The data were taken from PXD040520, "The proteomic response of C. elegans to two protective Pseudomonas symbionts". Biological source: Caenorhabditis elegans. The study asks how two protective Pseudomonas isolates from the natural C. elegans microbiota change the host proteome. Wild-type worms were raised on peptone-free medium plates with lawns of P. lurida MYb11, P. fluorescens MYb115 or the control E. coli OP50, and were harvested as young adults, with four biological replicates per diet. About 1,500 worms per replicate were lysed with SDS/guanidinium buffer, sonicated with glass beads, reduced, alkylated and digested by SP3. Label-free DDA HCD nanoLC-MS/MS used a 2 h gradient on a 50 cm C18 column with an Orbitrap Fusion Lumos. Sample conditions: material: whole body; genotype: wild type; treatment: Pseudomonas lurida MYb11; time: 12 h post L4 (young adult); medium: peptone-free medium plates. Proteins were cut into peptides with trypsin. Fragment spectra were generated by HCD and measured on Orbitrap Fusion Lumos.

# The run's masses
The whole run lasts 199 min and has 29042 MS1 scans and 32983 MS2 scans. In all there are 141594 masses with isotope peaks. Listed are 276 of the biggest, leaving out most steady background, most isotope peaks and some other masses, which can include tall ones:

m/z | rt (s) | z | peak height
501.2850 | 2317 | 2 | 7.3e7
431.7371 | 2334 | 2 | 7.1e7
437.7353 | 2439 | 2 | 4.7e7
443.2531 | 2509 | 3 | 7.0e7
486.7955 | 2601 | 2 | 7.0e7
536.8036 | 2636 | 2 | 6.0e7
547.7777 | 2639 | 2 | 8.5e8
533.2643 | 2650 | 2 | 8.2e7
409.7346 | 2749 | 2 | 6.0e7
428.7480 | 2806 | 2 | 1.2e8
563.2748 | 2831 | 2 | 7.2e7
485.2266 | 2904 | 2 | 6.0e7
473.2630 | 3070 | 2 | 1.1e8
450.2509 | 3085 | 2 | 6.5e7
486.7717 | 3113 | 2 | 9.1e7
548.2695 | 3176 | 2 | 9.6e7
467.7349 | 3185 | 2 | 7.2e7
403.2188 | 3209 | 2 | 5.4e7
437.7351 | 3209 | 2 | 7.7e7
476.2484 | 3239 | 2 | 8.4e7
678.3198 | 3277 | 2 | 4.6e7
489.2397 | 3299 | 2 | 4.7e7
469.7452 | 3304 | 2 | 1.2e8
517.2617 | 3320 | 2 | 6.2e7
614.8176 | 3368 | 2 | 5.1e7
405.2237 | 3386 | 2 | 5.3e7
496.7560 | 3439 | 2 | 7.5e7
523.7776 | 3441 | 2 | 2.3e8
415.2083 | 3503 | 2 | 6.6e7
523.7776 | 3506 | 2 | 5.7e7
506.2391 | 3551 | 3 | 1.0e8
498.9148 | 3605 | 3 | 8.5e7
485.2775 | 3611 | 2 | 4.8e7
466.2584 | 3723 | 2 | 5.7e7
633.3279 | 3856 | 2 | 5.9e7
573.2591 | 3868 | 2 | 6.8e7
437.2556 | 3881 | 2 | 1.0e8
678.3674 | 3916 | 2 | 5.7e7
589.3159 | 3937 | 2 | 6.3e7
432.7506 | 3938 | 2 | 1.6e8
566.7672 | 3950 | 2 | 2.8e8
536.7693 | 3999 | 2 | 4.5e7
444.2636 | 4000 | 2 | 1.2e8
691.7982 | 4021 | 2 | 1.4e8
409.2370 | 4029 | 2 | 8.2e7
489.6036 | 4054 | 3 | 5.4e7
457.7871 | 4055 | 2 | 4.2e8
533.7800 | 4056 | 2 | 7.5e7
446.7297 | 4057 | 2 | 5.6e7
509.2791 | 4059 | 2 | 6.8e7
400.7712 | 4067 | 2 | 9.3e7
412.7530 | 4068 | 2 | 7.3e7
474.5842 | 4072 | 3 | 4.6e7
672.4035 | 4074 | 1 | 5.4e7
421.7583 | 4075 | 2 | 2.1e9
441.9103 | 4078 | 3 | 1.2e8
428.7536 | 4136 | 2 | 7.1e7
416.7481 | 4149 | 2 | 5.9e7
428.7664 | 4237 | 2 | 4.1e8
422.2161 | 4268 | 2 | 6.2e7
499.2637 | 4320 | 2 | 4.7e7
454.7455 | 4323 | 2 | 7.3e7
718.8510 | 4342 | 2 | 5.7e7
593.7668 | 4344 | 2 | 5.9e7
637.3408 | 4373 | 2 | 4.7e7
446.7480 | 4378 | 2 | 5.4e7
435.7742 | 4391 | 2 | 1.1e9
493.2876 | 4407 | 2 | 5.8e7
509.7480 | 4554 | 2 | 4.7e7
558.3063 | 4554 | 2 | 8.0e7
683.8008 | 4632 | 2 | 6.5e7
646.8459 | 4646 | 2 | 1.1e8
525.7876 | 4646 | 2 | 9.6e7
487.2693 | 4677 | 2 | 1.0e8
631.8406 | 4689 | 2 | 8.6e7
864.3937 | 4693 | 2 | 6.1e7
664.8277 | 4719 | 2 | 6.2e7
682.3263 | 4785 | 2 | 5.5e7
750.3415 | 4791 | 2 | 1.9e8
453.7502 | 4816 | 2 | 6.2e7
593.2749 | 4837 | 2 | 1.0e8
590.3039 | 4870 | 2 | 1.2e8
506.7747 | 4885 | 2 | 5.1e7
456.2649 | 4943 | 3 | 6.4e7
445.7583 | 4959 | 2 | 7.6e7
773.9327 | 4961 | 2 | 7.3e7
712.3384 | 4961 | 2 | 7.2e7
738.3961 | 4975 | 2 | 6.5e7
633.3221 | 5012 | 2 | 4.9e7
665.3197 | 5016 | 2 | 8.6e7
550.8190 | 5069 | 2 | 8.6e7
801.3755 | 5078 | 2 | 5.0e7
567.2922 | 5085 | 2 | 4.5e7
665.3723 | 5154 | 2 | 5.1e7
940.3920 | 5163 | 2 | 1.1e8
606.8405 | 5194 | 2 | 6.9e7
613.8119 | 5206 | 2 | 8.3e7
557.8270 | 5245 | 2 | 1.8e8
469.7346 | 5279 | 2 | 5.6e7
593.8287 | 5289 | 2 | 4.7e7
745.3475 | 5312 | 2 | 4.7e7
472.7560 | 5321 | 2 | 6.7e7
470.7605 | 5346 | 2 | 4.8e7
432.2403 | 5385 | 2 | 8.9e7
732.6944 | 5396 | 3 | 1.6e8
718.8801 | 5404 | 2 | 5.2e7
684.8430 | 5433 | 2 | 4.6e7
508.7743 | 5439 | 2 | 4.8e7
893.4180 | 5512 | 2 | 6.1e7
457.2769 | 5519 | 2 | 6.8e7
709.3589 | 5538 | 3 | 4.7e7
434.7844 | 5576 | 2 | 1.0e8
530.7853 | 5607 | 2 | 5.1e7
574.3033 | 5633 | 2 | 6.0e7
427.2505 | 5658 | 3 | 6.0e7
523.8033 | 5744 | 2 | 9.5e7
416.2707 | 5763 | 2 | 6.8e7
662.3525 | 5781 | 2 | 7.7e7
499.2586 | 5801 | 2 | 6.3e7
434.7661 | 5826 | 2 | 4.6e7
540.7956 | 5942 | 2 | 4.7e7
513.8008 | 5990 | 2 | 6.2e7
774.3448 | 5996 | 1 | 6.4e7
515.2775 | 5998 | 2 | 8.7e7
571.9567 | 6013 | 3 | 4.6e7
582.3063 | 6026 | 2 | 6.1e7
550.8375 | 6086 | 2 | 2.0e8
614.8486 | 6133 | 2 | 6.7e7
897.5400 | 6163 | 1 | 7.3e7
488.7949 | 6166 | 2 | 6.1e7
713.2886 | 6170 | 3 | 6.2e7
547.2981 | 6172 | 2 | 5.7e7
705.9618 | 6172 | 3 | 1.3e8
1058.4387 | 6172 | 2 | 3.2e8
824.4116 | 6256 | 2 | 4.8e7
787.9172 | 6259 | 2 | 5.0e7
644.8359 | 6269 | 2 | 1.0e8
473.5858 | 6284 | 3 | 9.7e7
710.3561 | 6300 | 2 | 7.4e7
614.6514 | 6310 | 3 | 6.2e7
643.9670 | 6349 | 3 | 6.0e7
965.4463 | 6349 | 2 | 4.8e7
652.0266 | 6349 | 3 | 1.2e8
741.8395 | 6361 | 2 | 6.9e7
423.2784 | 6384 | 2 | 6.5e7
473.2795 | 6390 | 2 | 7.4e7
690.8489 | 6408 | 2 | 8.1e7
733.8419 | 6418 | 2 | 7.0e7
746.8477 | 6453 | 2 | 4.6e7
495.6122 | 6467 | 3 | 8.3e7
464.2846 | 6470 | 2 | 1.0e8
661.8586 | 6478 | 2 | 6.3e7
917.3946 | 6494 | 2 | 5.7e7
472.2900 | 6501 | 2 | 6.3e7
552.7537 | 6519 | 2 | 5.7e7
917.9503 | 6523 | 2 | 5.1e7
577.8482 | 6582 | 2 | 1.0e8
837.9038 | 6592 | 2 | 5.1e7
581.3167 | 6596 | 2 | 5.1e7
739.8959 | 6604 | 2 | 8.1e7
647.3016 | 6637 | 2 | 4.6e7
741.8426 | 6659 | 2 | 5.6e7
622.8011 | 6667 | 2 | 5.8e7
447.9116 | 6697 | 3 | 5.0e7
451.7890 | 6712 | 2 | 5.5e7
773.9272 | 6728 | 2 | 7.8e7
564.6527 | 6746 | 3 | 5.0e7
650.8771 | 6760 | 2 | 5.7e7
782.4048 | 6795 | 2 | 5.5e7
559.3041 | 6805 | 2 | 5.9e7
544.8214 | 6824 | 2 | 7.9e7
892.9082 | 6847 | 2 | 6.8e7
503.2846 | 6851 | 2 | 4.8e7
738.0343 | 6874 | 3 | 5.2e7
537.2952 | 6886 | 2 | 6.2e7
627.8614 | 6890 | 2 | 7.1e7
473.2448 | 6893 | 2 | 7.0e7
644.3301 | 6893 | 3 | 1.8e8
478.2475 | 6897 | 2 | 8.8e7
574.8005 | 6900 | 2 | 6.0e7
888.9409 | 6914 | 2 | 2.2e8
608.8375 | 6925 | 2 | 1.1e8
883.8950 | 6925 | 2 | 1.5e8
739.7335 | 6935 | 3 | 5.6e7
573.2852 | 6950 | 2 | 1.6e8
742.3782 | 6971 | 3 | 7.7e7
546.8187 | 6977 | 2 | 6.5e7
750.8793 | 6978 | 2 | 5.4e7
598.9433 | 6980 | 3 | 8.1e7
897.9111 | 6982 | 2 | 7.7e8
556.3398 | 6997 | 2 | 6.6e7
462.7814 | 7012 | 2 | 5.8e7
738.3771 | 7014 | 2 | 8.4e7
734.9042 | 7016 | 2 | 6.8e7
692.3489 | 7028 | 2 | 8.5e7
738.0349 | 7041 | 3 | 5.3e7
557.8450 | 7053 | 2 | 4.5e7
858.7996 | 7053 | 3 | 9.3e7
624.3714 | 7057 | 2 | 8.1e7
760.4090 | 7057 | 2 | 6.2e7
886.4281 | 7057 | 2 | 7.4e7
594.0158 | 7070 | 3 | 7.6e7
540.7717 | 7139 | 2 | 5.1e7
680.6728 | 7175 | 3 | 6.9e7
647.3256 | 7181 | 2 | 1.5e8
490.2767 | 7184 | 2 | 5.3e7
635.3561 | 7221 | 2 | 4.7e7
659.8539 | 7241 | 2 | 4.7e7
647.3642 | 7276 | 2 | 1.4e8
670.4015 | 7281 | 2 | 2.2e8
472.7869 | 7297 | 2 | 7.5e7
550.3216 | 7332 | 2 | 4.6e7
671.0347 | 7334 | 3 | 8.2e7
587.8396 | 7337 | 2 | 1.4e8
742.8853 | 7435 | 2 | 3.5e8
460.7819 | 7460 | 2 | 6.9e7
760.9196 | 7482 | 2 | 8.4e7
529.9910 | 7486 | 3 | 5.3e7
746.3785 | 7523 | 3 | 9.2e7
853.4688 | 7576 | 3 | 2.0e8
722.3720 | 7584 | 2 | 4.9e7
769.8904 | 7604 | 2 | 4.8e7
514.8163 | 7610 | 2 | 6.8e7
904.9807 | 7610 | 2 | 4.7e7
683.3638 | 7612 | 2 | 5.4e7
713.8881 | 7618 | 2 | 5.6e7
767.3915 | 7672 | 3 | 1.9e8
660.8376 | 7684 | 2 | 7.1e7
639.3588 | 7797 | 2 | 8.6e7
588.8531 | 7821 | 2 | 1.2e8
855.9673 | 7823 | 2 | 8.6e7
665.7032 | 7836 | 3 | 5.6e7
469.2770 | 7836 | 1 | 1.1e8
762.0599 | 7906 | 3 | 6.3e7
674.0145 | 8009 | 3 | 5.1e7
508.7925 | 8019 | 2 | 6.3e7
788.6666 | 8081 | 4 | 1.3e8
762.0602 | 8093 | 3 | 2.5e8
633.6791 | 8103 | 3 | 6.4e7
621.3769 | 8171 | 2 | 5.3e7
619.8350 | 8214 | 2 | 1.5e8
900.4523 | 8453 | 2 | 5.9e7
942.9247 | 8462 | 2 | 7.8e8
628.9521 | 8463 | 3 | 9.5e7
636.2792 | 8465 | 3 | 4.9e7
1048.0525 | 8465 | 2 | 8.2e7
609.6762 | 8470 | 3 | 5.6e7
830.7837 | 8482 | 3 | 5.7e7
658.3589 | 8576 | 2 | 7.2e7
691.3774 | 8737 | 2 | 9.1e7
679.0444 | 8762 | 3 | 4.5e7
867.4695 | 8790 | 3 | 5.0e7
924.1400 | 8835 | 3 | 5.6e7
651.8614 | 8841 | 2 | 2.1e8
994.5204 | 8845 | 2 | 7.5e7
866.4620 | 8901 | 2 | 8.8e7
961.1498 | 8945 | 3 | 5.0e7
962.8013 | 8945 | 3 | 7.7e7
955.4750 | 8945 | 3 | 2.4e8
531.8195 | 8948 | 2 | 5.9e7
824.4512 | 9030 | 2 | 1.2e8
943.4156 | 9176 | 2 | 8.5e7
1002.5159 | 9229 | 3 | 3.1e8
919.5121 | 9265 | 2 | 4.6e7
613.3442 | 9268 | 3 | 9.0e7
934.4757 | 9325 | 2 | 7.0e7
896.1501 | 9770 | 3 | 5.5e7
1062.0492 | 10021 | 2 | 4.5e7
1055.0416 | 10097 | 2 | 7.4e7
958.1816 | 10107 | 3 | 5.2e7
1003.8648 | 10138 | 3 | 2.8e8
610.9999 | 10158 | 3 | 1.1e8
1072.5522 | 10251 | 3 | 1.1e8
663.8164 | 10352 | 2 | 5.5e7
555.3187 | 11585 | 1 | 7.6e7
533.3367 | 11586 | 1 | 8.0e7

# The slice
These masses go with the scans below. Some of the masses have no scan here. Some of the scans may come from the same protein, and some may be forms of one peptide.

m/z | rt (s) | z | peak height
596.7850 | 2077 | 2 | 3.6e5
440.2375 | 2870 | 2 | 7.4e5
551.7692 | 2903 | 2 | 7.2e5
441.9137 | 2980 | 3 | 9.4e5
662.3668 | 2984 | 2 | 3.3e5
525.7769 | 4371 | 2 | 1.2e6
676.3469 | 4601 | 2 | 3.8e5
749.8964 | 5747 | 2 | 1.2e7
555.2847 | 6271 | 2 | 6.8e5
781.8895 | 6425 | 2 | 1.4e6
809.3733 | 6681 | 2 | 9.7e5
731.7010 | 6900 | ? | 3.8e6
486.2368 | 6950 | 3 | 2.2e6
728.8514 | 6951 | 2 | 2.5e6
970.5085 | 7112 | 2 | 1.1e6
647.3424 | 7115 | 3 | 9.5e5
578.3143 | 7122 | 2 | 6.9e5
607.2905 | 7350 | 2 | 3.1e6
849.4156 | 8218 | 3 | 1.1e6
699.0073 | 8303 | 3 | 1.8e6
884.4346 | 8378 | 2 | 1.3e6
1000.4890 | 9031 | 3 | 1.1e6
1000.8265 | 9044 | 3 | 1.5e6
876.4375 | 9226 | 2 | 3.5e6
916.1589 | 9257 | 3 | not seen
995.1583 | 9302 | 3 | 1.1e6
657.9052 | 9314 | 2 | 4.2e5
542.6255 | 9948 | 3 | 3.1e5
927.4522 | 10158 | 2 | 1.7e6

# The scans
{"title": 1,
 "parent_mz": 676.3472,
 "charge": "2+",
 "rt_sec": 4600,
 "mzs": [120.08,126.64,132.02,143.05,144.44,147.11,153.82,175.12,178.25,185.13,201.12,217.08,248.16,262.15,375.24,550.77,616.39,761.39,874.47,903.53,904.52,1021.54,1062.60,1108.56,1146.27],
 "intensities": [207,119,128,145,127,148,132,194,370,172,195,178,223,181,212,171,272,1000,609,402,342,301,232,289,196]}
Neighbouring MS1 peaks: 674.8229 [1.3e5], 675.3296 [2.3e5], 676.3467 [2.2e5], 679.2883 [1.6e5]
Peaks accounted for: 147.11 = y1, 248.16 = y2, 761.39 = y7, 874.47 = y8, 1021.54 = y9, 1108.56 = y10, 201.12 = internal VT, 120.08 = immonium F
Rank 1: AATSFINNN(+0.98)AVTK, probability 35%; else AATSFINN(+0.98)NAVTK, probability 35%; else AATSFIN(+0.98)NNAVTK, probability 30%
From: Cullin-1 (cul-1, Q17389)

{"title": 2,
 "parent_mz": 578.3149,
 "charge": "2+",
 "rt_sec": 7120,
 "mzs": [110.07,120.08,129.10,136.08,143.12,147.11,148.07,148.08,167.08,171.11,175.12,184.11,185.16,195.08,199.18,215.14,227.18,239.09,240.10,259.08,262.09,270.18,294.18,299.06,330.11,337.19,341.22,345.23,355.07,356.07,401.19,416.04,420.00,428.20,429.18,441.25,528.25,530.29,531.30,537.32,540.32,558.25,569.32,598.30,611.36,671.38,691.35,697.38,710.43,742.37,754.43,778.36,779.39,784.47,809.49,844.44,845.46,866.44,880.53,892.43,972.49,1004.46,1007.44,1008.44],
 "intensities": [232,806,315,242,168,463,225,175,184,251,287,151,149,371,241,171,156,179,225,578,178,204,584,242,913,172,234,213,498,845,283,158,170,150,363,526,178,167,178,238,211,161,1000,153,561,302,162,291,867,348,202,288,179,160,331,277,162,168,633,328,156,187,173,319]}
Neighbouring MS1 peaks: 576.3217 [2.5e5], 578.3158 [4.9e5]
Peaks accounted for: 147.11 = y1, 294.18 = y2, 441.25 = y3, 540.32 = y4, 611.36 = y5, 710.43 = y6, 809.49 = y7, 880.53 = y8, 129.10 = y1-H2O, 259.08 = b2-NH3, 330.11 = b3-NH3, 428.20 = b4-H2O, 429.18 = b4-NH3, 528.25 = b5-NH3, 598.30 = b6-H2O, 697.38 = b7-H2O, 844.44 = b8-H2O, 569.32 = precursor-H2O(2+), 143.12 = internal AV-CO, 171.11 = internal AV, 270.18 = internal AVV, 341.22 = internal AVVA, 120.08 = immonium F
Rank 1: QM(+15.99)AVVAVFFK, probability 99%
From: Thioredoxin-related transmembrane protein 1 (dpy-11, G5EC91)

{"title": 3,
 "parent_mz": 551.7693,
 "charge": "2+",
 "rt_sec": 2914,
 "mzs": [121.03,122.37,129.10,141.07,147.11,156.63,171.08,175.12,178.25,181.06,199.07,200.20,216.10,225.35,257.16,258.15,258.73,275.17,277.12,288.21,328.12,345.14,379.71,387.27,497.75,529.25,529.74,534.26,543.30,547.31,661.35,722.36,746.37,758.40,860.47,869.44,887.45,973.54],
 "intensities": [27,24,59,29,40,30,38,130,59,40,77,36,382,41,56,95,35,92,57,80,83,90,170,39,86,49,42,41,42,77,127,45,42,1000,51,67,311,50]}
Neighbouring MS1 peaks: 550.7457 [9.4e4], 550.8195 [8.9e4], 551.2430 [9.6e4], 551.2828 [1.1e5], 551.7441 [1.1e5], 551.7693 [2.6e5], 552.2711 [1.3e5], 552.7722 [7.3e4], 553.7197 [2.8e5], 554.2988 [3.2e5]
Peaks accounted for: 175.12 = y1, 288.21 = y2, 387.27 = y3, 661.35 = y5, 758.40 = y6, 379.71 = y6(2+), 887.45 = y7, 216.10 = b2, 345.14 = b3, 869.44 = y7-H2O, 199.07 = b2-NH3, 328.12 = b3-NH3
Rank 1: TNEPNC(+57.02)VLR, probability 99%
From: CUB-like domain-containing protein (C17H12.8, O45078)

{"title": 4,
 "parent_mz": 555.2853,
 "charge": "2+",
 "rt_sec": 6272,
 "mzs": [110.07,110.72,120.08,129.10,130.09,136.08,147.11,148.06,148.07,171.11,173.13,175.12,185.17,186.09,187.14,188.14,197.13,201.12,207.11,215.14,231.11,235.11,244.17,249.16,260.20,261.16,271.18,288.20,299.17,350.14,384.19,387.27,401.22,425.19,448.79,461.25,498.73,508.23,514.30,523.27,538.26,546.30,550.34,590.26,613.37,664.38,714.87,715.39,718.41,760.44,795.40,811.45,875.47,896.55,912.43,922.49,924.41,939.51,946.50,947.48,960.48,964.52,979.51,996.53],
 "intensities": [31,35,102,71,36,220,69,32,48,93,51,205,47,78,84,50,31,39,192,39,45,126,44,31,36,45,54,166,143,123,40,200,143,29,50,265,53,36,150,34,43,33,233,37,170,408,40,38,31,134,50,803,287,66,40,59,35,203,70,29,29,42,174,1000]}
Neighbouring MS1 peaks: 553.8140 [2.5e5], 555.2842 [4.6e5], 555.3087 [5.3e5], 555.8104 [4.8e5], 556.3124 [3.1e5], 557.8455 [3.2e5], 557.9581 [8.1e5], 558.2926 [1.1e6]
Peaks accounted for: 175.12 = y1, 401.22 = y3, 514.30 = y4, 613.37 = y5, 760.44 = y6, 875.47 = y7, 946.50 = y8, 235.11 = b2, 350.14 = b3, 384.19 = y3-NH3, 207.11 = a2, 120.08 = immonium F, 136.08 = immonium Y
Rank 1: YADFVIPER, probability 99%
From: Large ribosomal subunit protein bL28m (mrpl-28, O76606)
Further peaks fit a co-eluting peptide: IGQFNYVIR (2+), giving 171.11 = b2, 288.20 = y2, 299.17 = b3, 387.27 = y3, 550.34 = y4, 664.38 = y5, 811.45 = y6, 939.51 = y7, 996.53 = y8

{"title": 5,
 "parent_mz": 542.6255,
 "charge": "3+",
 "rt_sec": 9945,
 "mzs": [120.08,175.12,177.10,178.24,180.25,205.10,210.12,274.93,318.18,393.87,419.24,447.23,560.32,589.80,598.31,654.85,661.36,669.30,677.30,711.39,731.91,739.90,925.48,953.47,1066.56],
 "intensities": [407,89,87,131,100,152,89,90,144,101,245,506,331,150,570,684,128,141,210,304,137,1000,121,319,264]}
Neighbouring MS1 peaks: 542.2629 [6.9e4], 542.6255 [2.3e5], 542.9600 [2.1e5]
Peaks accounted for: 175.12 = y1, 598.31 = y10(2+), 654.85 = y11(2+), 711.39 = y12(2+), 205.10 = b2, 318.18 = b3, 589.80 = y10-NH3(2+), 177.10 = a2, 120.08 = immonium F
Rank 1: GFLIASKWVMGNFR, probability 90%
From: Trehalase (tre-3, F5GUD3)

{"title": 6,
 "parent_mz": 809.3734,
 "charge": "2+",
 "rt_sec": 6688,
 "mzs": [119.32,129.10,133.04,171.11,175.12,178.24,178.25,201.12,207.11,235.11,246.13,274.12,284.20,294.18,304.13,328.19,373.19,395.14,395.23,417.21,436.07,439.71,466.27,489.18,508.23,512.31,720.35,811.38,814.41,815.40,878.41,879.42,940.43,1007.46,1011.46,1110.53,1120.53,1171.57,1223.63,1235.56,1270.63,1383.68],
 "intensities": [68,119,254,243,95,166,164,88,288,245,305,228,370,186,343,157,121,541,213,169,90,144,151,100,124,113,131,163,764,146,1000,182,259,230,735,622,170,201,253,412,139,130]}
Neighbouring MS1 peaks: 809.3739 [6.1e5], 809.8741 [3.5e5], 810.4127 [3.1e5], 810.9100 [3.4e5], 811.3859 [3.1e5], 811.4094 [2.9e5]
Peaks accounted for: 294.18 = y2, 395.23 = y3, 466.27 = y4, 811.38 = y7, 940.43 = y8, 1011.46 = y9, 1110.53 = y10, 1223.63 = y11, 235.11 = b2, 395.14 = b3, 508.23 = b4, 129.10 = y1-H2O, 207.11 = a2, 373.19 = internal C(+57.02)IV, 133.04 = immonium C(cam)
Rank 1: SFC(+57.02)IVAENC(+57.02)AATFK, probability 99%
From: CUB-like domain-containing protein (C17H12.8, O45078)
Further peaks fit a co-eluting peptide: AVLVDLEPGTM(+15.99)DSVR (2+), giving 171.11 = b2, 175.12 = y1, 284.20 = b3, 878.41 = y8, 1120.53 = y10, 1235.56 = y11

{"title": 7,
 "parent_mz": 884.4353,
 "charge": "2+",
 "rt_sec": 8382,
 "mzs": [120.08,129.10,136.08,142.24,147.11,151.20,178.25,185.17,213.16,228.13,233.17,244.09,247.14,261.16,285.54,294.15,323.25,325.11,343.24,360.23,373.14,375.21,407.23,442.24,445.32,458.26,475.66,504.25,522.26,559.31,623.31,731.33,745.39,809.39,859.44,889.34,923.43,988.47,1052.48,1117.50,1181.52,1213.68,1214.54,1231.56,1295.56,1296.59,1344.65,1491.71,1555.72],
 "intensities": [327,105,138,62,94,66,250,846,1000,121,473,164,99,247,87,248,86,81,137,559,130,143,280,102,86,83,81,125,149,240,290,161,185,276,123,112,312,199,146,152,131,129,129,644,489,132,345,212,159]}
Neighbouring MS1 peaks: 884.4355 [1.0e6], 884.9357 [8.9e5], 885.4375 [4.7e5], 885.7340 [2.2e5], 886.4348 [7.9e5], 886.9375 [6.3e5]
Peaks accounted for: 147.11 = y1, 294.15 = y2, 407.23 = y3, 522.26 = y4, 623.31 = y5, 809.39 = y6, 923.43 = y7, 1052.48 = y8, 1181.52 = y9, 1295.56 = y10, 1555.72 = y12, 213.16 = b2, 360.23 = b3, 129.10 = y1-H2O, 343.24 = y3-CH4SO, 458.26 = y4-CH4SO, 504.25 = y4-H2O, 559.31 = y5-CH4SO, 745.39 = y6-CH4SO, 859.44 = y7-CH4SO, 988.47 = y8-CH4SO, 1231.56 = y10-CH4SO, 1344.65 = y11-CH4SO, 1491.71 = y12-CH4SO, 185.17 = a2, 228.13 = internal LN, 233.17 = internal FL-CO, 244.09 = internal NE, 247.14 = internal VF, 261.16 = internal FL, 373.14 = internal NEE, 375.21 = internal FLN, 120.08 = immonium F
Rank 1: LVFLNEENWTDLM(+15.99)K, probability 99%
From: Thioredoxin-related transmembrane protein 1 (dpy-11, G5EC91)

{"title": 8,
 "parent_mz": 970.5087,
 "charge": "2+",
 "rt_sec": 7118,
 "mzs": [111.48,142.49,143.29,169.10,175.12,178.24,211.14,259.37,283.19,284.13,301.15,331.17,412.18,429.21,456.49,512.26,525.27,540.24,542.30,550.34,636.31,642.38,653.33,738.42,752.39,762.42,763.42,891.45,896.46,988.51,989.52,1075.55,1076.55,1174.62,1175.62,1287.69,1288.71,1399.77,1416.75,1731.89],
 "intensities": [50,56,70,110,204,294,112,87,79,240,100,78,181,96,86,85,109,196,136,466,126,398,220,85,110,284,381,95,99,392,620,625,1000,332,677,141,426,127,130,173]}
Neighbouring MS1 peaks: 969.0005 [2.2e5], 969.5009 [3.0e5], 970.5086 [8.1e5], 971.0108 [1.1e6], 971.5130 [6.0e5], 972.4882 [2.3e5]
Peaks accounted for: 175.12 = y1, 550.34 = y4, 762.42 = y6, 988.51 = y8, 1075.55 = y9, 1174.62 = y10, 1287.69 = y11, 211.14 = b2, 525.27 = b5, 653.33 = b6, 636.31 = b6-NH3, 284.13 = internal PAD, 412.18 = internal PADQ, 540.24 = internal PADQQ
Rank 1: LPADQQLVSPEPDVYIR, probability 99%
From: Protein phosphatase ppm-1.A (ppm-1.A, Q19775)

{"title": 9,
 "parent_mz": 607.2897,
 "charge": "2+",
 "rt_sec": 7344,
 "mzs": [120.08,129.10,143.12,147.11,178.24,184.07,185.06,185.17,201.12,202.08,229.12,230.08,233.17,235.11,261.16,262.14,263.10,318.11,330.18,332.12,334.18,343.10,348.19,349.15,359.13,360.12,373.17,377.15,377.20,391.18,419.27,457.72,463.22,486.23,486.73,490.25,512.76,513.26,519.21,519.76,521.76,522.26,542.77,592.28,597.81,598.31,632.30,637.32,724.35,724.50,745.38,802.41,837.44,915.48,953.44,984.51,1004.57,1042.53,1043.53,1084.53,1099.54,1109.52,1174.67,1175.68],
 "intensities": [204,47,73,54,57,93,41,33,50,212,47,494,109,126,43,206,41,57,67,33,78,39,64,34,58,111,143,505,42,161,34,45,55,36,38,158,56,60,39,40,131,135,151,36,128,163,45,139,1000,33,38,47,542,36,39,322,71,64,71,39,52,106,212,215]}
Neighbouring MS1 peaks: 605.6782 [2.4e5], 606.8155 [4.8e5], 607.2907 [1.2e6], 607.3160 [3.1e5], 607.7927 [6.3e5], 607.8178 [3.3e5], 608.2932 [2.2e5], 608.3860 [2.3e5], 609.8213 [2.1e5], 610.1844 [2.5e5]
Peaks accounted for: 147.11 = y1, 262.14 = y2, 391.18 = y3, 490.25 = y4, 637.32 = y5, 724.35 = y6, 837.44 = y7, 984.51 = y8, 1099.54 = y9, 230.08 = b2, 377.15 = b3, 129.10 = y1-H2O, 373.17 = y3-H2O, 359.13 = b3-H2O, 360.12 = b3-NH3, 202.08 = a2, 349.15 = a3, 201.12 = internal IS, 229.12 = internal VE, 233.17 = internal FI-CO, 235.11 = internal SF, 261.16 = internal FI, 263.10 = internal DF, 330.18 = internal FIS-H2O, 334.18 = internal SFV, 348.19 = internal FIS, 463.22 = internal DFIS, 120.08 = immonium F
Rank 1: NDFISFVEDK, probability 99%
From: Thioredoxin-related transmembrane protein 1 (dpy-11, G5EC91)

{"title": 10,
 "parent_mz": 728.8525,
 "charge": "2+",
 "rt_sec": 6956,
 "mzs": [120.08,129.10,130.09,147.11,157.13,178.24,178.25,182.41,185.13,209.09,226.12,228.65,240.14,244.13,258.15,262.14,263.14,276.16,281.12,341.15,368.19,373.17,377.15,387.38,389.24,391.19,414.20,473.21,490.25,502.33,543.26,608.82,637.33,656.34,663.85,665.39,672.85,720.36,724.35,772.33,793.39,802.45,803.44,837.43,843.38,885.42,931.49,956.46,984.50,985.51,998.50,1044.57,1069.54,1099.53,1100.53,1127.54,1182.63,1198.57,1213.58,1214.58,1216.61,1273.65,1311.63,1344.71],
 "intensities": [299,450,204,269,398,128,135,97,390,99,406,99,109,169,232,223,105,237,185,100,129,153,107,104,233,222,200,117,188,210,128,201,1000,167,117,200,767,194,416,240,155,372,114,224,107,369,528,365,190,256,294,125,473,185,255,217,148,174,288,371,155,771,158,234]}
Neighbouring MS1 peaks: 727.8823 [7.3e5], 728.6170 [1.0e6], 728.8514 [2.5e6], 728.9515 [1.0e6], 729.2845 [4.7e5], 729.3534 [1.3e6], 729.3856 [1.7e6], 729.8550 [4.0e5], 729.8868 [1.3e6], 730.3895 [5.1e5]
Against scan 9, the neutral mass is about 243.13 Da heavier. Recurring here: scan 9's y2, y3, y4, y5, y6, y7, y8 and y9. Shifted by that mass: scan 9's b2 to 473.21 (b4 here).
Peaks accounted for: 147.11 = y1, 262.14 = y2, 391.19 = y3, 490.25 = y4, 637.33 = y5, 724.35 = y6, 837.43 = y7, 984.50 = y8, 1099.53 = y9, 1213.58 = y10, 244.13 = b2, 473.21 = b4, 129.10 = y1-H2O, 130.09 = y1-NH3, 373.17 = y3-H2O, 226.12 = b2-H2O, 341.15 = b3-NH3, 377.15 = internal NDF, 120.08 = immonium F, 1214.58 = y10 iso1
Rank 1: DKNDFISFVEDK, probability 99%
From: Thioredoxin-related transmembrane protein 1 (dpy-11, G5EC91)
Further peaks fit a co-eluting peptide: LAGGDIEHYLLEK (2+), giving 185.13 = b2, 276.16 = y2, 389.24 = y3, 414.20 = b5, 502.33 = y4, 665.39 = y5, 793.39 = b8, 802.45 = y6, 931.49 = y7, 956.46 = b9, 1044.57 = y8, 1069.54 = b10, 1273.65 = y11

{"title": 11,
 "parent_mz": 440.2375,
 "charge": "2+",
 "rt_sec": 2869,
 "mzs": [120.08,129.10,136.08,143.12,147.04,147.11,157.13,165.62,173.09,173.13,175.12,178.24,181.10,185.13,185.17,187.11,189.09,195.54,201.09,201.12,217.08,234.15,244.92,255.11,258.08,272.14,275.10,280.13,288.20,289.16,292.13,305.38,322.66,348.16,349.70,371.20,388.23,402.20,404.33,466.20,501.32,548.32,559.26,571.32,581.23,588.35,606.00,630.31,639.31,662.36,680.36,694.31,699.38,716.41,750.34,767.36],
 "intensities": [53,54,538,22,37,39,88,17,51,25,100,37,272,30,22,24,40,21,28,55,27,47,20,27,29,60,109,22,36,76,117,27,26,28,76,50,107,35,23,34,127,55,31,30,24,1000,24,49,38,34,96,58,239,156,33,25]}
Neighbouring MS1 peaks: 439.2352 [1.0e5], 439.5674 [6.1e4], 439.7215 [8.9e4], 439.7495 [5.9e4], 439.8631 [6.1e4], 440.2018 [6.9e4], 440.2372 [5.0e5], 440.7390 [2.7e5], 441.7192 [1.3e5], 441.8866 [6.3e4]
Peaks accounted for: 175.12 = y1, 289.16 = y2, 388.23 = y3, 501.32 = y4, 588.35 = y5, 716.41 = y6, 292.13 = b2, 272.14 = y2-NH3, 371.20 = y3-NH3, 571.32 = y5-NH3, 699.38 = y6-NH3, 349.70 = y6-H2O(2+), 275.10 = b2-NH3, 173.13 = internal SL-CO, 201.12 = internal SL, 136.08 = immonium Y
Rank 1: YQSLVNR, probability 99%
From: Cullin-1 (cul-1, Q17389)

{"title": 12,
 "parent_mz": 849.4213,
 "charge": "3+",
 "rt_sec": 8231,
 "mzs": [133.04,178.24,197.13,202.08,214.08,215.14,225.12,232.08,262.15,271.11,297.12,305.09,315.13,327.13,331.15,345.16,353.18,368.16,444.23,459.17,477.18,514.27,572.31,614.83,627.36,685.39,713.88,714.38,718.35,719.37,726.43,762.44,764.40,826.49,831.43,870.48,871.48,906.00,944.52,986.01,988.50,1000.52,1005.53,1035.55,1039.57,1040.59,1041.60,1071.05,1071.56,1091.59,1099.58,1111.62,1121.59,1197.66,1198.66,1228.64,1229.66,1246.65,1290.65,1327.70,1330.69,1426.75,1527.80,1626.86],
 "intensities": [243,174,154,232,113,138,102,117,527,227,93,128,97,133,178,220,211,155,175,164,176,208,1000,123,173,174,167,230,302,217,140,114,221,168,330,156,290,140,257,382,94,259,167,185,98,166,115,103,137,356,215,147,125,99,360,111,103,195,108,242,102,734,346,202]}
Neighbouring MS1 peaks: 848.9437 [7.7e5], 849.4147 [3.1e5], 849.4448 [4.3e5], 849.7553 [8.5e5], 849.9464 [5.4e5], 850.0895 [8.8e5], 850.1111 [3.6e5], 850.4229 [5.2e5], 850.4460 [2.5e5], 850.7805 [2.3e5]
Peaks accounted for: 262.15 = y2, 718.35 = y7, 831.43 = y8, 944.52 = y9, 1091.59 = y10, 1228.64 = y11, 614.83 = y11(2+), 1426.75 = y13, 713.88 = y13(2+), 1527.80 = y14, 764.40 = y14(2+), 1626.86 = y15, 870.48 = y16(2+), 906.00 = y17(2+), 986.01 = y18(2+), 1035.55 = y19(2+), 1121.59 = y21(2+), 305.09 = b3, 477.18 = b5, 459.17 = b5-H2O, 331.15 = internal AVC(+57.02), 345.16 = internal C(+57.02)AI, 444.23 = internal VC(+57.02)AI, 133.04 = immonium C(cam), 714.38 = y13(2+) iso1
Rank 1: SGC(+57.02)TAVC(+57.02)AIVTPTHFIIGNLGDSR, probability 99%
From: Protein phosphatase ppm-1.A (ppm-1.A, Q19775)

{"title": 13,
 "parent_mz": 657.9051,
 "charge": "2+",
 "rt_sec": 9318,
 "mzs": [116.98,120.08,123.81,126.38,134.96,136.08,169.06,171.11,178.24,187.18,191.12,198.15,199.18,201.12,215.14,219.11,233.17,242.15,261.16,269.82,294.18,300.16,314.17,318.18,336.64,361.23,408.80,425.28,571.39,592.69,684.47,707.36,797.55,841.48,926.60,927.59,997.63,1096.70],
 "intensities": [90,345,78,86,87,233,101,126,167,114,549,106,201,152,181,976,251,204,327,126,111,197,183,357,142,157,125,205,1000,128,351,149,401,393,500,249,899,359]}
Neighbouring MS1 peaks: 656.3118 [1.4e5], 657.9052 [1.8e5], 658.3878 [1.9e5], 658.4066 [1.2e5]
Peaks accounted for: 571.39 = y5, 684.47 = y6, 797.55 = y7, 926.60 = y8, 997.63 = y9, 1096.70 = y10, 219.11 = b2, 318.18 = b3, 841.48 = b8, 191.12 = a2, 171.11 = internal VA, 215.14 = internal TL, 300.16 = internal VAE, 314.17 = internal AEL, 425.28 = internal LLPT, 120.08 = immonium F
Rank 1: AFVAELLPTLLK, probability 99%
From: Trehalase (tre-3, F5GUD3)

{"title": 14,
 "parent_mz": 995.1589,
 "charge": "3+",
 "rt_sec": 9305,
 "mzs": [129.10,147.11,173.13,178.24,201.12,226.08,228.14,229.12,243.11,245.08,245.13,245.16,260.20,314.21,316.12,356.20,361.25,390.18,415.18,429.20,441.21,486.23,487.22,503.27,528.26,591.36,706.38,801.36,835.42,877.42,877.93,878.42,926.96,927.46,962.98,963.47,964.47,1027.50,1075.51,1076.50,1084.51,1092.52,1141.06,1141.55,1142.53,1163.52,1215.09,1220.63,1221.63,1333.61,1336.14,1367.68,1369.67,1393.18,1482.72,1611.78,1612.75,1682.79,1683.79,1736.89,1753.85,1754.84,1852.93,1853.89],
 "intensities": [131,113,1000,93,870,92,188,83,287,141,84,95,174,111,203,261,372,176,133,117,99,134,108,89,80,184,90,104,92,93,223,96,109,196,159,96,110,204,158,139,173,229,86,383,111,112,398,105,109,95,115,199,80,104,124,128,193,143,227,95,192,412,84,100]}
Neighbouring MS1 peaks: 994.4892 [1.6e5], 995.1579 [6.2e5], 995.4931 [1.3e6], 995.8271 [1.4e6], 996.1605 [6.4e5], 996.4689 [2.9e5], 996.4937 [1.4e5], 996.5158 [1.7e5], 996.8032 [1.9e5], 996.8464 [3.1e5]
Peaks accounted for: 147.11 = y1, 260.20 = y2, 361.25 = y3, 591.36 = y5, 706.38 = y6, 835.42 = y7, 964.47 = y8, 1092.52 = y9, 1220.63 = y10, 1367.68 = y11, 1482.72 = y12, 1611.78 = y13, 1682.79 = y14, 1753.85 = y15, 877.42 = y15(2+), 1852.93 = y16, 926.96 = y16(2+), 1084.51 = y19(2+), 1141.06 = y20(2+), 201.12 = b2, 314.21 = b3, 129.10 = y1-H2O, 1075.51 = y9-NH3, 173.13 = a2, 228.14 = internal IN, 229.12 = internal LD, 243.11 = internal NQ, 245.08 = internal DE, 316.12 = internal DEA, 356.20 = internal INQ, 390.18 = internal NQF, 415.18 = internal DEAV, 429.20 = internal LDEA, 503.27 = internal INQF, 927.46 = y16(2+) iso1, 1221.63 = y10 iso1, 1683.79 = y14 iso1
Rank 1: TVINQFLDEAVAAEDFKQEEDMVTLK, probability 99%
From: Protein phosphatase ppm-1.A (ppm-1.A, Q19775)

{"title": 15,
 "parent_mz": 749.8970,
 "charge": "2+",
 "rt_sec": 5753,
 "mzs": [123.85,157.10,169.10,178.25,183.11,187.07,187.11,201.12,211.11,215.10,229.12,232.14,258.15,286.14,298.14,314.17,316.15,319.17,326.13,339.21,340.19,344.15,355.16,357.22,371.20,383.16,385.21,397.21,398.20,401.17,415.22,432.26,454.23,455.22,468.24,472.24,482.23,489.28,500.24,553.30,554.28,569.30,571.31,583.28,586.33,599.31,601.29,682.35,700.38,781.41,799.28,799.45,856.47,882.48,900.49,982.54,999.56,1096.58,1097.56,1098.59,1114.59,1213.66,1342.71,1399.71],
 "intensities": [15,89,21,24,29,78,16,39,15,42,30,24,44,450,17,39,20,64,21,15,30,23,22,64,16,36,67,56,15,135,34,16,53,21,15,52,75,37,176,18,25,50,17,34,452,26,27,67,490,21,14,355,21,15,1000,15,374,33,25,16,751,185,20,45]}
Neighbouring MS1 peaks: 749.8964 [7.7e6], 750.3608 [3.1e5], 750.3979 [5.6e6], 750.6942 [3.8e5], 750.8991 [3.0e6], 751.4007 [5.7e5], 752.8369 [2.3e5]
Peaks accounted for: 232.14 = y2, 319.17 = y3, 432.26 = y4, 489.28 = y5, 586.33 = y6, 700.38 = y7, 799.45 = y8, 900.49 = y9, 999.56 = y10, 1114.59 = y11, 1213.66 = y12, 1342.71 = y13, 1399.71 = y14, 157.10 = b2, 286.14 = b3, 385.21 = b4, 500.24 = b5, 599.31 = b6, 569.30 = y6-NH3, 882.48 = y9-H2O, 982.54 = y10-NH3, 1096.58 = y11-H2O, 1097.56 = y11-NH3, 482.23 = b5-H2O, 682.35 = b7-H2O, 781.41 = b8-H2O, 258.15 = a3, 357.22 = a4, 472.24 = a5, 571.31 = a6, 183.11 = internal VT-H2O, 187.07 = internal GE, 187.11 = internal VD-CO, 201.12 = internal VT, 211.11 = internal EV-H2O, 215.10 = internal VD, 229.12 = internal EV, 298.14 = internal DVT-H2O, 314.17 = internal VDV, 316.15 = internal DVT, 326.13 = internal EVD-H2O, 344.15 = internal EVD, 401.17 = internal GEVD, 415.22 = internal VDVT
Rank 1: VGEVDVTVNPGLSGR, probability 99%
From: Thioredoxin-related transmembrane protein 1 (dpy-11, G5EC91)

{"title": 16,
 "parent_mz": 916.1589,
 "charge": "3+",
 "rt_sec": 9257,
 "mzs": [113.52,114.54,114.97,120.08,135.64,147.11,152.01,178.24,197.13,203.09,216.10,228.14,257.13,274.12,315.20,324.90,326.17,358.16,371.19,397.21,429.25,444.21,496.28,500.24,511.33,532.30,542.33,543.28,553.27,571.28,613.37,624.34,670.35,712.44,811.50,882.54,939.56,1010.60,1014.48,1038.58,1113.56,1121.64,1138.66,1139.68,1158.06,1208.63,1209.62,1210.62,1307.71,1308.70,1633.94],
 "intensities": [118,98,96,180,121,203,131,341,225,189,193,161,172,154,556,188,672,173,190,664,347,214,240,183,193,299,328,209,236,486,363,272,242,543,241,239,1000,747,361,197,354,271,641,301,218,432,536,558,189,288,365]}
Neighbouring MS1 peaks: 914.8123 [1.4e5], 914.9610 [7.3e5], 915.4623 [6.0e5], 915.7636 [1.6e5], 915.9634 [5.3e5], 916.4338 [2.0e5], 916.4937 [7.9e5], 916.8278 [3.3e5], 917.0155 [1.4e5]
Peaks accounted for: 147.11 = y1, 315.20 = y3, 429.25 = y4, 542.33 = y5, 613.37 = y6, 712.44 = y7, 811.50 = y8, 882.54 = y9, 939.56 = y10, 1010.60 = y11, 1138.66 = y12, 1633.94 = y17, 358.16 = b3, 500.24 = b5, 571.28 = b6, 670.35 = b7, 1014.48 = b11, 1113.56 = b12, 1210.62 = b13, 1121.64 = y12-NH3, 553.27 = b6-H2O, 543.28 = a6, 197.13 = internal VP, 216.10 = internal SGA, 228.14 = internal VQ, 326.17 = internal PVE, 371.19 = internal DLAA, 397.21 = internal PVEA, 624.34 = internal PVEAVQ
Rank 1: EDLAAAVESGAVPVEAVQAGAVVALNPAK, probability 98%
From: Branchpoint-bridging protein (sfa-1, G5EF97)

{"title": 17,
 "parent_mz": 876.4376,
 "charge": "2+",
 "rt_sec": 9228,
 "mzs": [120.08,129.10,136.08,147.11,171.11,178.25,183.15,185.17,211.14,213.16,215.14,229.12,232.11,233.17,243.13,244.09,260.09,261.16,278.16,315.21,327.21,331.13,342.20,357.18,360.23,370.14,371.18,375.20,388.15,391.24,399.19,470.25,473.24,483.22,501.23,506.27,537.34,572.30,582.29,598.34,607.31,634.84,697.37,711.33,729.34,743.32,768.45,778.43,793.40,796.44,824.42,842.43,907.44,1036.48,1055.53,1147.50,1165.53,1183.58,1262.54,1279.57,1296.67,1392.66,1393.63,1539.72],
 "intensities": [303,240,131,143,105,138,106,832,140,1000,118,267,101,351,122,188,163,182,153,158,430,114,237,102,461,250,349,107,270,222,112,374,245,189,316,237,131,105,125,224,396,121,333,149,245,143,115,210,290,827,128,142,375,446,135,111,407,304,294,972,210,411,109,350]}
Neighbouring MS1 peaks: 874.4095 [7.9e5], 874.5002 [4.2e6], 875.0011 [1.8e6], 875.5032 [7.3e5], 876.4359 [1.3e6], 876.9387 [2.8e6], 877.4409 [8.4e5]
Compared with scan 7, this peptide measures about 16.00 Da lighter. The peaks in common include that scan's b2, b3 and y1. Shifted by that mass: that scan's y2 to 278.16, y3 to 391.24, y4 to 506.27, y5 to 607.31, y6 to 793.40.
Peaks accounted for: 147.11 = y1, 278.16 = y2, 391.24 = y3, 506.27 = y4, 607.31 = y5, 793.40 = y6, 907.44 = y7, 1036.48 = y8, 1165.53 = y9, 1279.57 = y10, 1392.66 = y11, 1539.72 = y12, 213.16 = b2, 360.23 = b3, 129.10 = y1-H2O, 1262.54 = y10-NH3, 185.17 = a2, 229.12 = internal DL, 233.17 = internal FL-CO, 244.09 = internal NE, 261.16 = internal FL, 357.18 = internal LNE, 375.20 = internal FLN, 120.08 = immonium F
Rank 1: LVFLNEENWTDLMK, probability 99%
From: Thioredoxin-related transmembrane protein 1 (dpy-11, G5EC91)

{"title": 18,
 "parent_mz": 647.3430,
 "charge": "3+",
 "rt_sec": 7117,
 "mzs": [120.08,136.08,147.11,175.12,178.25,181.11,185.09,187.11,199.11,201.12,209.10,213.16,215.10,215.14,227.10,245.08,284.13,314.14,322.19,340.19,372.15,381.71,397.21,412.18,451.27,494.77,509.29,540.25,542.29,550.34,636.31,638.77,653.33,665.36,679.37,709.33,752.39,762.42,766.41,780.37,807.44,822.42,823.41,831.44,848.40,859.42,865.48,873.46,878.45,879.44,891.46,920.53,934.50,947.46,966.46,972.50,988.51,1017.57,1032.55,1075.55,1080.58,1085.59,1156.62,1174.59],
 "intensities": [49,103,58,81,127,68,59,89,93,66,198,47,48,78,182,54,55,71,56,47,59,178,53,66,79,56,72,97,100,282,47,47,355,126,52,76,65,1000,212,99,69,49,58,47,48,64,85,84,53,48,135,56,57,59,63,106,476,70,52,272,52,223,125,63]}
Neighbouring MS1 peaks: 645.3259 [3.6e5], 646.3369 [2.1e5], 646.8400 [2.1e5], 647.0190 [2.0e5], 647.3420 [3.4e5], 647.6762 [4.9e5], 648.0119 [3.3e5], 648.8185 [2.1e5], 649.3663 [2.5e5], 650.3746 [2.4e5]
Same neutral mass as scan 8, in a different charge state and at about the same time. Shared peaks include that scan's b6, y1, y4, y6, y8 and y9.
Peaks accounted for: 175.12 = y1, 451.27 = y3, 550.34 = y4, 665.36 = y5, 762.42 = y6, 381.71 = y6(2+), 891.46 = y7, 988.51 = y8, 494.77 = y8(2+), 1075.55 = y9, 397.21 = b4, 653.33 = b6, 766.41 = b7, 865.48 = b8, 873.46 = y7-H2O, 1156.62 = y10-H2O, 636.31 = b6-NH3, 934.50 = b9-H2O, 1032.55 = b10-NH3, 185.09 = internal SP, 187.11 = internal VS, 199.11 = internal PE-CO, 213.16 = internal LV, 215.10 = internal DV, 227.10 = internal PE, 284.13 = internal PAD, 314.14 = internal SPE, 372.15 = internal DQQ, 412.18 = internal PADQ, 540.25 = internal PADQQ, 136.08 = immonium Y
Rank 1: LPADQQLVSPEPDVYIR, probability 99%
From: Protein phosphatase ppm-1.A (ppm-1.A, Q19775)

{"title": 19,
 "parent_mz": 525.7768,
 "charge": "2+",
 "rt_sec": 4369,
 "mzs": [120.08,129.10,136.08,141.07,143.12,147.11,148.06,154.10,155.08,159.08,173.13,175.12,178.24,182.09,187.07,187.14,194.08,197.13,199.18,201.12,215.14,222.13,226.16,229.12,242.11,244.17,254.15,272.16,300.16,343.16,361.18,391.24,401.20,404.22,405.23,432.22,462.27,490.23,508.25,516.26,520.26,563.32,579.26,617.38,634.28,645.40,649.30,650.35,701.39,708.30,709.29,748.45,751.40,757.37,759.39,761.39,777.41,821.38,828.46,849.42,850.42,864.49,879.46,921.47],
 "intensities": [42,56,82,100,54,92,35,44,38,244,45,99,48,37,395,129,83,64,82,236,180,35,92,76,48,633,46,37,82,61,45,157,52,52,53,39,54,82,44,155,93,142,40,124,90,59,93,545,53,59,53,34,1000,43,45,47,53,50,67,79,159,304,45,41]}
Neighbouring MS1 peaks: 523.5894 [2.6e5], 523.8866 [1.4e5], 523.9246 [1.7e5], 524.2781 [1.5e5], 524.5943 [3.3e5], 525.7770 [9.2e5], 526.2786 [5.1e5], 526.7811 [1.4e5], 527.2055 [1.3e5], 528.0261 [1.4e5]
Peaks accounted for: 147.11 = y1, 244.17 = y2, 391.24 = y3, 462.27 = y4, 563.32 = y5, 650.35 = y6, 751.40 = y7, 864.49 = y8, 187.07 = b2, 300.16 = b3, 401.20 = b4, 129.10 = y1-H2O, 226.16 = y2-H2O, 159.08 = a2, 272.16 = a3, 187.14 = internal IT-CO, 197.13 = internal IT-H2O, 215.14 = internal IT, 361.18 = internal TSTA, 120.08 = immonium F
Rank 1: GEITSTAFPK, probability 99%
From: Cullin-1 (cul-1, Q17389)

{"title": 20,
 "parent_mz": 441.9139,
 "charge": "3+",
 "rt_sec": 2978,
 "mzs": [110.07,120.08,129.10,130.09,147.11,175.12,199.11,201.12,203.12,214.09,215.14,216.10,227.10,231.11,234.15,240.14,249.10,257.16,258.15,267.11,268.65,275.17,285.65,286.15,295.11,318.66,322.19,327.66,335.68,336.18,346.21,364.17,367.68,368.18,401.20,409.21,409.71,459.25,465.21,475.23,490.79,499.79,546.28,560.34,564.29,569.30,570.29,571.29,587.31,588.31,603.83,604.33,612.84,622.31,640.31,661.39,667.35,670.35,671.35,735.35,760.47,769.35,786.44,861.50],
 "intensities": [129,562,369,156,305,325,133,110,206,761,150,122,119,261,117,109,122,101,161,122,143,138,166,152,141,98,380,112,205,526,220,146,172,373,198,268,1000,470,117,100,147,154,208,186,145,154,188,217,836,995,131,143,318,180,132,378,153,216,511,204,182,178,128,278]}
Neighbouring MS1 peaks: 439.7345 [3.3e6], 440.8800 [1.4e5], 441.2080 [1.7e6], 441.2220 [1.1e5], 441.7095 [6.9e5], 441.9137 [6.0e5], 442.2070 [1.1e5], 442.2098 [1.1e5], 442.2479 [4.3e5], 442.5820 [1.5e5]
Peaks accounted for: 147.11 = y1, 275.17 = y2, 346.21 = y3, 560.34 = y5, 661.39 = y6, 760.47 = y7, 861.50 = y8, 499.79 = y9(2+), 612.84 = y11(2+), 564.29 = b5, 129.10 = y1-H2O, 130.09 = y1-NH3, 257.16 = y2-H2O, 258.15 = y2-NH3, 322.19 = y6-H2O(2+), 490.79 = y9-H2O(2+), 603.83 = y11-H2O(2+), 604.33 = y11-NH3(2+), 546.28 = b5-H2O, 364.17 = internal PEH, 465.21 = internal PEHT, 110.07 = immonium H
Rank 1: VPEHTVTTLAQK, probability 99%
From: Protein phosphatase ppm-1.A (ppm-1.A, Q19775)

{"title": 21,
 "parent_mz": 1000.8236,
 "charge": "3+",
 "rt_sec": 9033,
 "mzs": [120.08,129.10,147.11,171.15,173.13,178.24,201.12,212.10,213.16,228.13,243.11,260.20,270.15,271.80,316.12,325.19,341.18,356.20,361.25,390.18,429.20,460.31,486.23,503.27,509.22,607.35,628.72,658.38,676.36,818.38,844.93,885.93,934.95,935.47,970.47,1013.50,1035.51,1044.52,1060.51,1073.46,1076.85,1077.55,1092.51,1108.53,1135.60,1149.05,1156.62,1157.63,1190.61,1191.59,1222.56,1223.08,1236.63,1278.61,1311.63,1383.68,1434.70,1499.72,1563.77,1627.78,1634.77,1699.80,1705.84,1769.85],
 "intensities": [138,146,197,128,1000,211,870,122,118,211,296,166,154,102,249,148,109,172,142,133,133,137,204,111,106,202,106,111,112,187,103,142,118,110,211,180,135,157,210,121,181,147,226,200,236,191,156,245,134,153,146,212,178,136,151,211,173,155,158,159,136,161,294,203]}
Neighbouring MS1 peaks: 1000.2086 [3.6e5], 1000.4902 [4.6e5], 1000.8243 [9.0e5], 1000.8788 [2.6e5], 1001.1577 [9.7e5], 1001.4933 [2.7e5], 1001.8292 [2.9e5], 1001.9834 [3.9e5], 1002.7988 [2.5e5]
Peaks accounted for: 147.11 = y1, 260.20 = y2, 361.25 = y3, 460.31 = y4, 607.35 = y5, 1108.53 = y9, 1236.63 = y10, 1383.68 = y11, 1627.78 = y13, 1769.85 = y15, 934.95 = y16(2+), 970.47 = y17(2+), 1092.51 = y19(2+), 1149.05 = y20(2+), 1222.56 = y21(2+), 201.12 = b2, 1060.51 = b9, 129.10 = y1-H2O, 658.38 = y6-CH4SO, 1044.52 = y9-CH4SO, 1563.77 = y13-CH4SO, 1705.84 = y15-CH4SO, 173.13 = a2, 213.16 = internal VI, 228.13 = internal IN, 243.11 = internal NQ, 316.12 = internal DEA, 356.20 = internal INQ, 390.18 = internal NQF, 429.20 = internal LDEA, 503.27 = internal INQF, 120.08 = immonium F
Rank 1: TVINQFLDEAVAAEDFKQEEDM(+15.99)VTLK isolated at M+1, probability 98%
From: Protein phosphatase ppm-1.A (ppm-1.A, Q19775)

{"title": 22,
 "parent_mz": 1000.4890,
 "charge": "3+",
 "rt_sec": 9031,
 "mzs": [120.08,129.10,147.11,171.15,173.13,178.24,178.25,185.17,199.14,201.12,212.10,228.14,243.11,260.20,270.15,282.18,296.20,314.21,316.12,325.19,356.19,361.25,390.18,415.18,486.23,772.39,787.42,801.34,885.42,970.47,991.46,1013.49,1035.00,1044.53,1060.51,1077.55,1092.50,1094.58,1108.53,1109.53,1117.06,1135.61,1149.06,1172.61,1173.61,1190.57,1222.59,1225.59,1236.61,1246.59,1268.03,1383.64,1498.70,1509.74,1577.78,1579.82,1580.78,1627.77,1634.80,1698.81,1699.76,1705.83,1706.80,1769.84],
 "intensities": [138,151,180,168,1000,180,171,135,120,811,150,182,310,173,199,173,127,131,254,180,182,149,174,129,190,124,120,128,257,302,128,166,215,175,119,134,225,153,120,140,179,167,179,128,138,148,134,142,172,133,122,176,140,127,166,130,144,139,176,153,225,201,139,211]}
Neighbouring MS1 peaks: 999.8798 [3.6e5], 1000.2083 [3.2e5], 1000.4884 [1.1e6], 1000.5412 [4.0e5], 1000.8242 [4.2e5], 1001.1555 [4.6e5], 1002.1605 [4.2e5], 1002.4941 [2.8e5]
Against scan 14, this peptide measures about 15.99 Da heavier. Shared peaks include scan 14's b2, b3, y1, y2 and y3. Shifted by that mass: that scan's y9 to 1108.53, y10 to 1236.61, y12 to 1498.70, y13 to 1627.77, y14 to 1698.81.
Peaks accounted for: 147.11 = y1, 260.20 = y2, 361.25 = y3, 1108.53 = y9, 1236.61 = y10, 1498.70 = y12, 1627.77 = y13, 1698.81 = y14, 1769.84 = y15, 885.42 = y15(2+), 970.47 = y17(2+), 1035.00 = y18(2+), 1092.50 = y19(2+), 1149.06 = y20(2+), 1222.59 = y21(2+), 201.12 = b2, 314.21 = b3, 129.10 = y1-H2O, 787.42 = y7-CH4SO, 1044.53 = y9-CH4SO, 1634.80 = y14-CH4SO, 1060.51 = y19-CH4SO(2+), 1117.06 = y20-CH4SO(2+), 296.20 = b3-H2O, 173.13 = a2, 228.14 = internal IN, 243.11 = internal NQ, 316.12 = internal DEA, 356.19 = internal INQ, 390.18 = internal NQF, 120.08 = immonium F, 1109.53 = y9 iso1
Rank 1: TVINQFLDEAVAAEDFKQEEDM(+15.99)VTLK, probability 99%
From: Protein phosphatase ppm-1.A (ppm-1.A, Q19775)

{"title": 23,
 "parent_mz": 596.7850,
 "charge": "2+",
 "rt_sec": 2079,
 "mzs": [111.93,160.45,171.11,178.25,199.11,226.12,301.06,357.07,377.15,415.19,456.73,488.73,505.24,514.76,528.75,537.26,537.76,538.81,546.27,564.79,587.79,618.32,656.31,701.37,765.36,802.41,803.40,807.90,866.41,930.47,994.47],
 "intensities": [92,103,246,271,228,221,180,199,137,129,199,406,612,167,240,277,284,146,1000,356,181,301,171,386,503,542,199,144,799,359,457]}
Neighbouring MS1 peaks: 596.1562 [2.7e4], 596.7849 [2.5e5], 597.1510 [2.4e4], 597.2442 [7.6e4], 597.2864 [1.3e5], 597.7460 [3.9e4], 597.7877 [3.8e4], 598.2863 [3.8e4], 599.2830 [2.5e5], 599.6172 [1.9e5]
Peaks accounted for: 505.24 = y4, 618.32 = y5, 765.36 = y6, 866.41 = y7, 994.47 = y8, 546.27 = y9(2+), 199.11 = b2, 701.37 = y6-CH4SO, 802.41 = y7-CH4SO, 930.47 = y8-CH4SO, 488.73 = y8-H2O(2+), 537.26 = y9-H2O(2+), 537.76 = y9-NH3(2+), 171.11 = a2, 564.79 = precursor-CH4SO(2+), 226.12 = internal PQ
Rank 1: TPQTM(+15.99)ISNER, probability 99%
From: CUB-like domain-containing protein (C17H12.8, O45078)

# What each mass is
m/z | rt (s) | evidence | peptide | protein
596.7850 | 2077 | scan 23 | TPQTM(+15.99)ISNER | C17H12.8
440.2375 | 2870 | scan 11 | YQSLVNR | cul-1
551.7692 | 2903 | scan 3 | TNEPNC(+57.02)VLR | C17H12.8
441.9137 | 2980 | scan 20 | VPEHTVTTLAQK | ppm-1.A
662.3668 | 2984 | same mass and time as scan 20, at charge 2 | VPEHTVTTLAQK | ppm-1.A
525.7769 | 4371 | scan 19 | GEITSTAFPK | cul-1
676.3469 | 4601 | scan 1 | AATSFINNN(+0.98)AVTK (site uncertain) | cul-1
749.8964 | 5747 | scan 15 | VGEVDVTVNPGLSGR | dpy-11
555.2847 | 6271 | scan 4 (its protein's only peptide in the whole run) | YADFVIPER | mrpl-28 (rests on one peptide)
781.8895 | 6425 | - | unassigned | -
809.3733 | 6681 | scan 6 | SFC(+57.02)IVAENC(+57.02)AATFK | C17H12.8
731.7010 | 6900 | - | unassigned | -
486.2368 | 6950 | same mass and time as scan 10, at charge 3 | DKNDFISFVEDK | dpy-11
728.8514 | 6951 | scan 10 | DKNDFISFVEDK | dpy-11
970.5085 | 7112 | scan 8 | LPADQQLVSPEPDVYIR | ppm-1.A
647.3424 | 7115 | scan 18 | LPADQQLVSPEPDVYIR | ppm-1.A
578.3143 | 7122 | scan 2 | QM(+15.99)AVVAVFFK | dpy-11
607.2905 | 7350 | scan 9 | NDFISFVEDK | dpy-11
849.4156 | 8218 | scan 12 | SGC(+57.02)TAVC(+57.02)AIVTPTHFIIGNLGDSR | ppm-1.A
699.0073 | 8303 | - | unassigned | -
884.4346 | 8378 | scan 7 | LVFLNEENWTDLM(+15.99)K | dpy-11
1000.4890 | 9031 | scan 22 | TVINQFLDEAVAAEDFKQEEDM(+15.99)VTLK | ppm-1.A
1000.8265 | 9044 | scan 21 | TVINQFLDEAVAAEDFKQEEDM(+15.99)VTLK isolated at M+1 | ppm-1.A
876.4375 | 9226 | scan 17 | LVFLNEENWTDLMK | dpy-11
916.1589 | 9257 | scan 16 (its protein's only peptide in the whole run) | EDLAAAVESGAVPVEAVQAGAVVALNPAK | sfa-1 (rests on one peptide)
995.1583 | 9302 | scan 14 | TVINQFLDEAVAAEDFKQEEDMVTLK | ppm-1.A
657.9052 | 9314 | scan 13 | AFVAELLPTLLK | tre-3
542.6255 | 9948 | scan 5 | GFLIASKWVMGNFR | tre-3
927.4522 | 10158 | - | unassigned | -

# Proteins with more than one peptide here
- Scans 1, 11 and 19: 3 peptides of Cullin-1 (cul-1, Q17389). These scans cover residues 378-384, 399-411 and 593-602 of its 780 residues.
- Scans 2, 7, 9, 10, 15 and 17: 5 peptides of Thioredoxin-related transmembrane protein 1 (dpy-11, G5EC91). These scans cover residues 26-39, 75-89, 114-125 and 143-152 of its 246 residues.
- Scans 3, 6 and 23: 3 peptides of CUB-like domain-containing protein (C17H12.8, O45078). These scans cover residues 159-168, 288-296 and 326-339 of its 348 residues.
- Scans 5 and 13: 2 peptides of Trehalase (tre-3, F5GUD3). These scans cover residues 250-261 and 500-513 of its 608 residues.
- Scans 8, 12, 14, 18, 20, 21 and 22: 4 peptides of Protein phosphatase ppm-1.A (ppm-1.A, Q19775). These scans cover residues 216-239, 298-314, 404-429 and 447-458 of its 468 residues.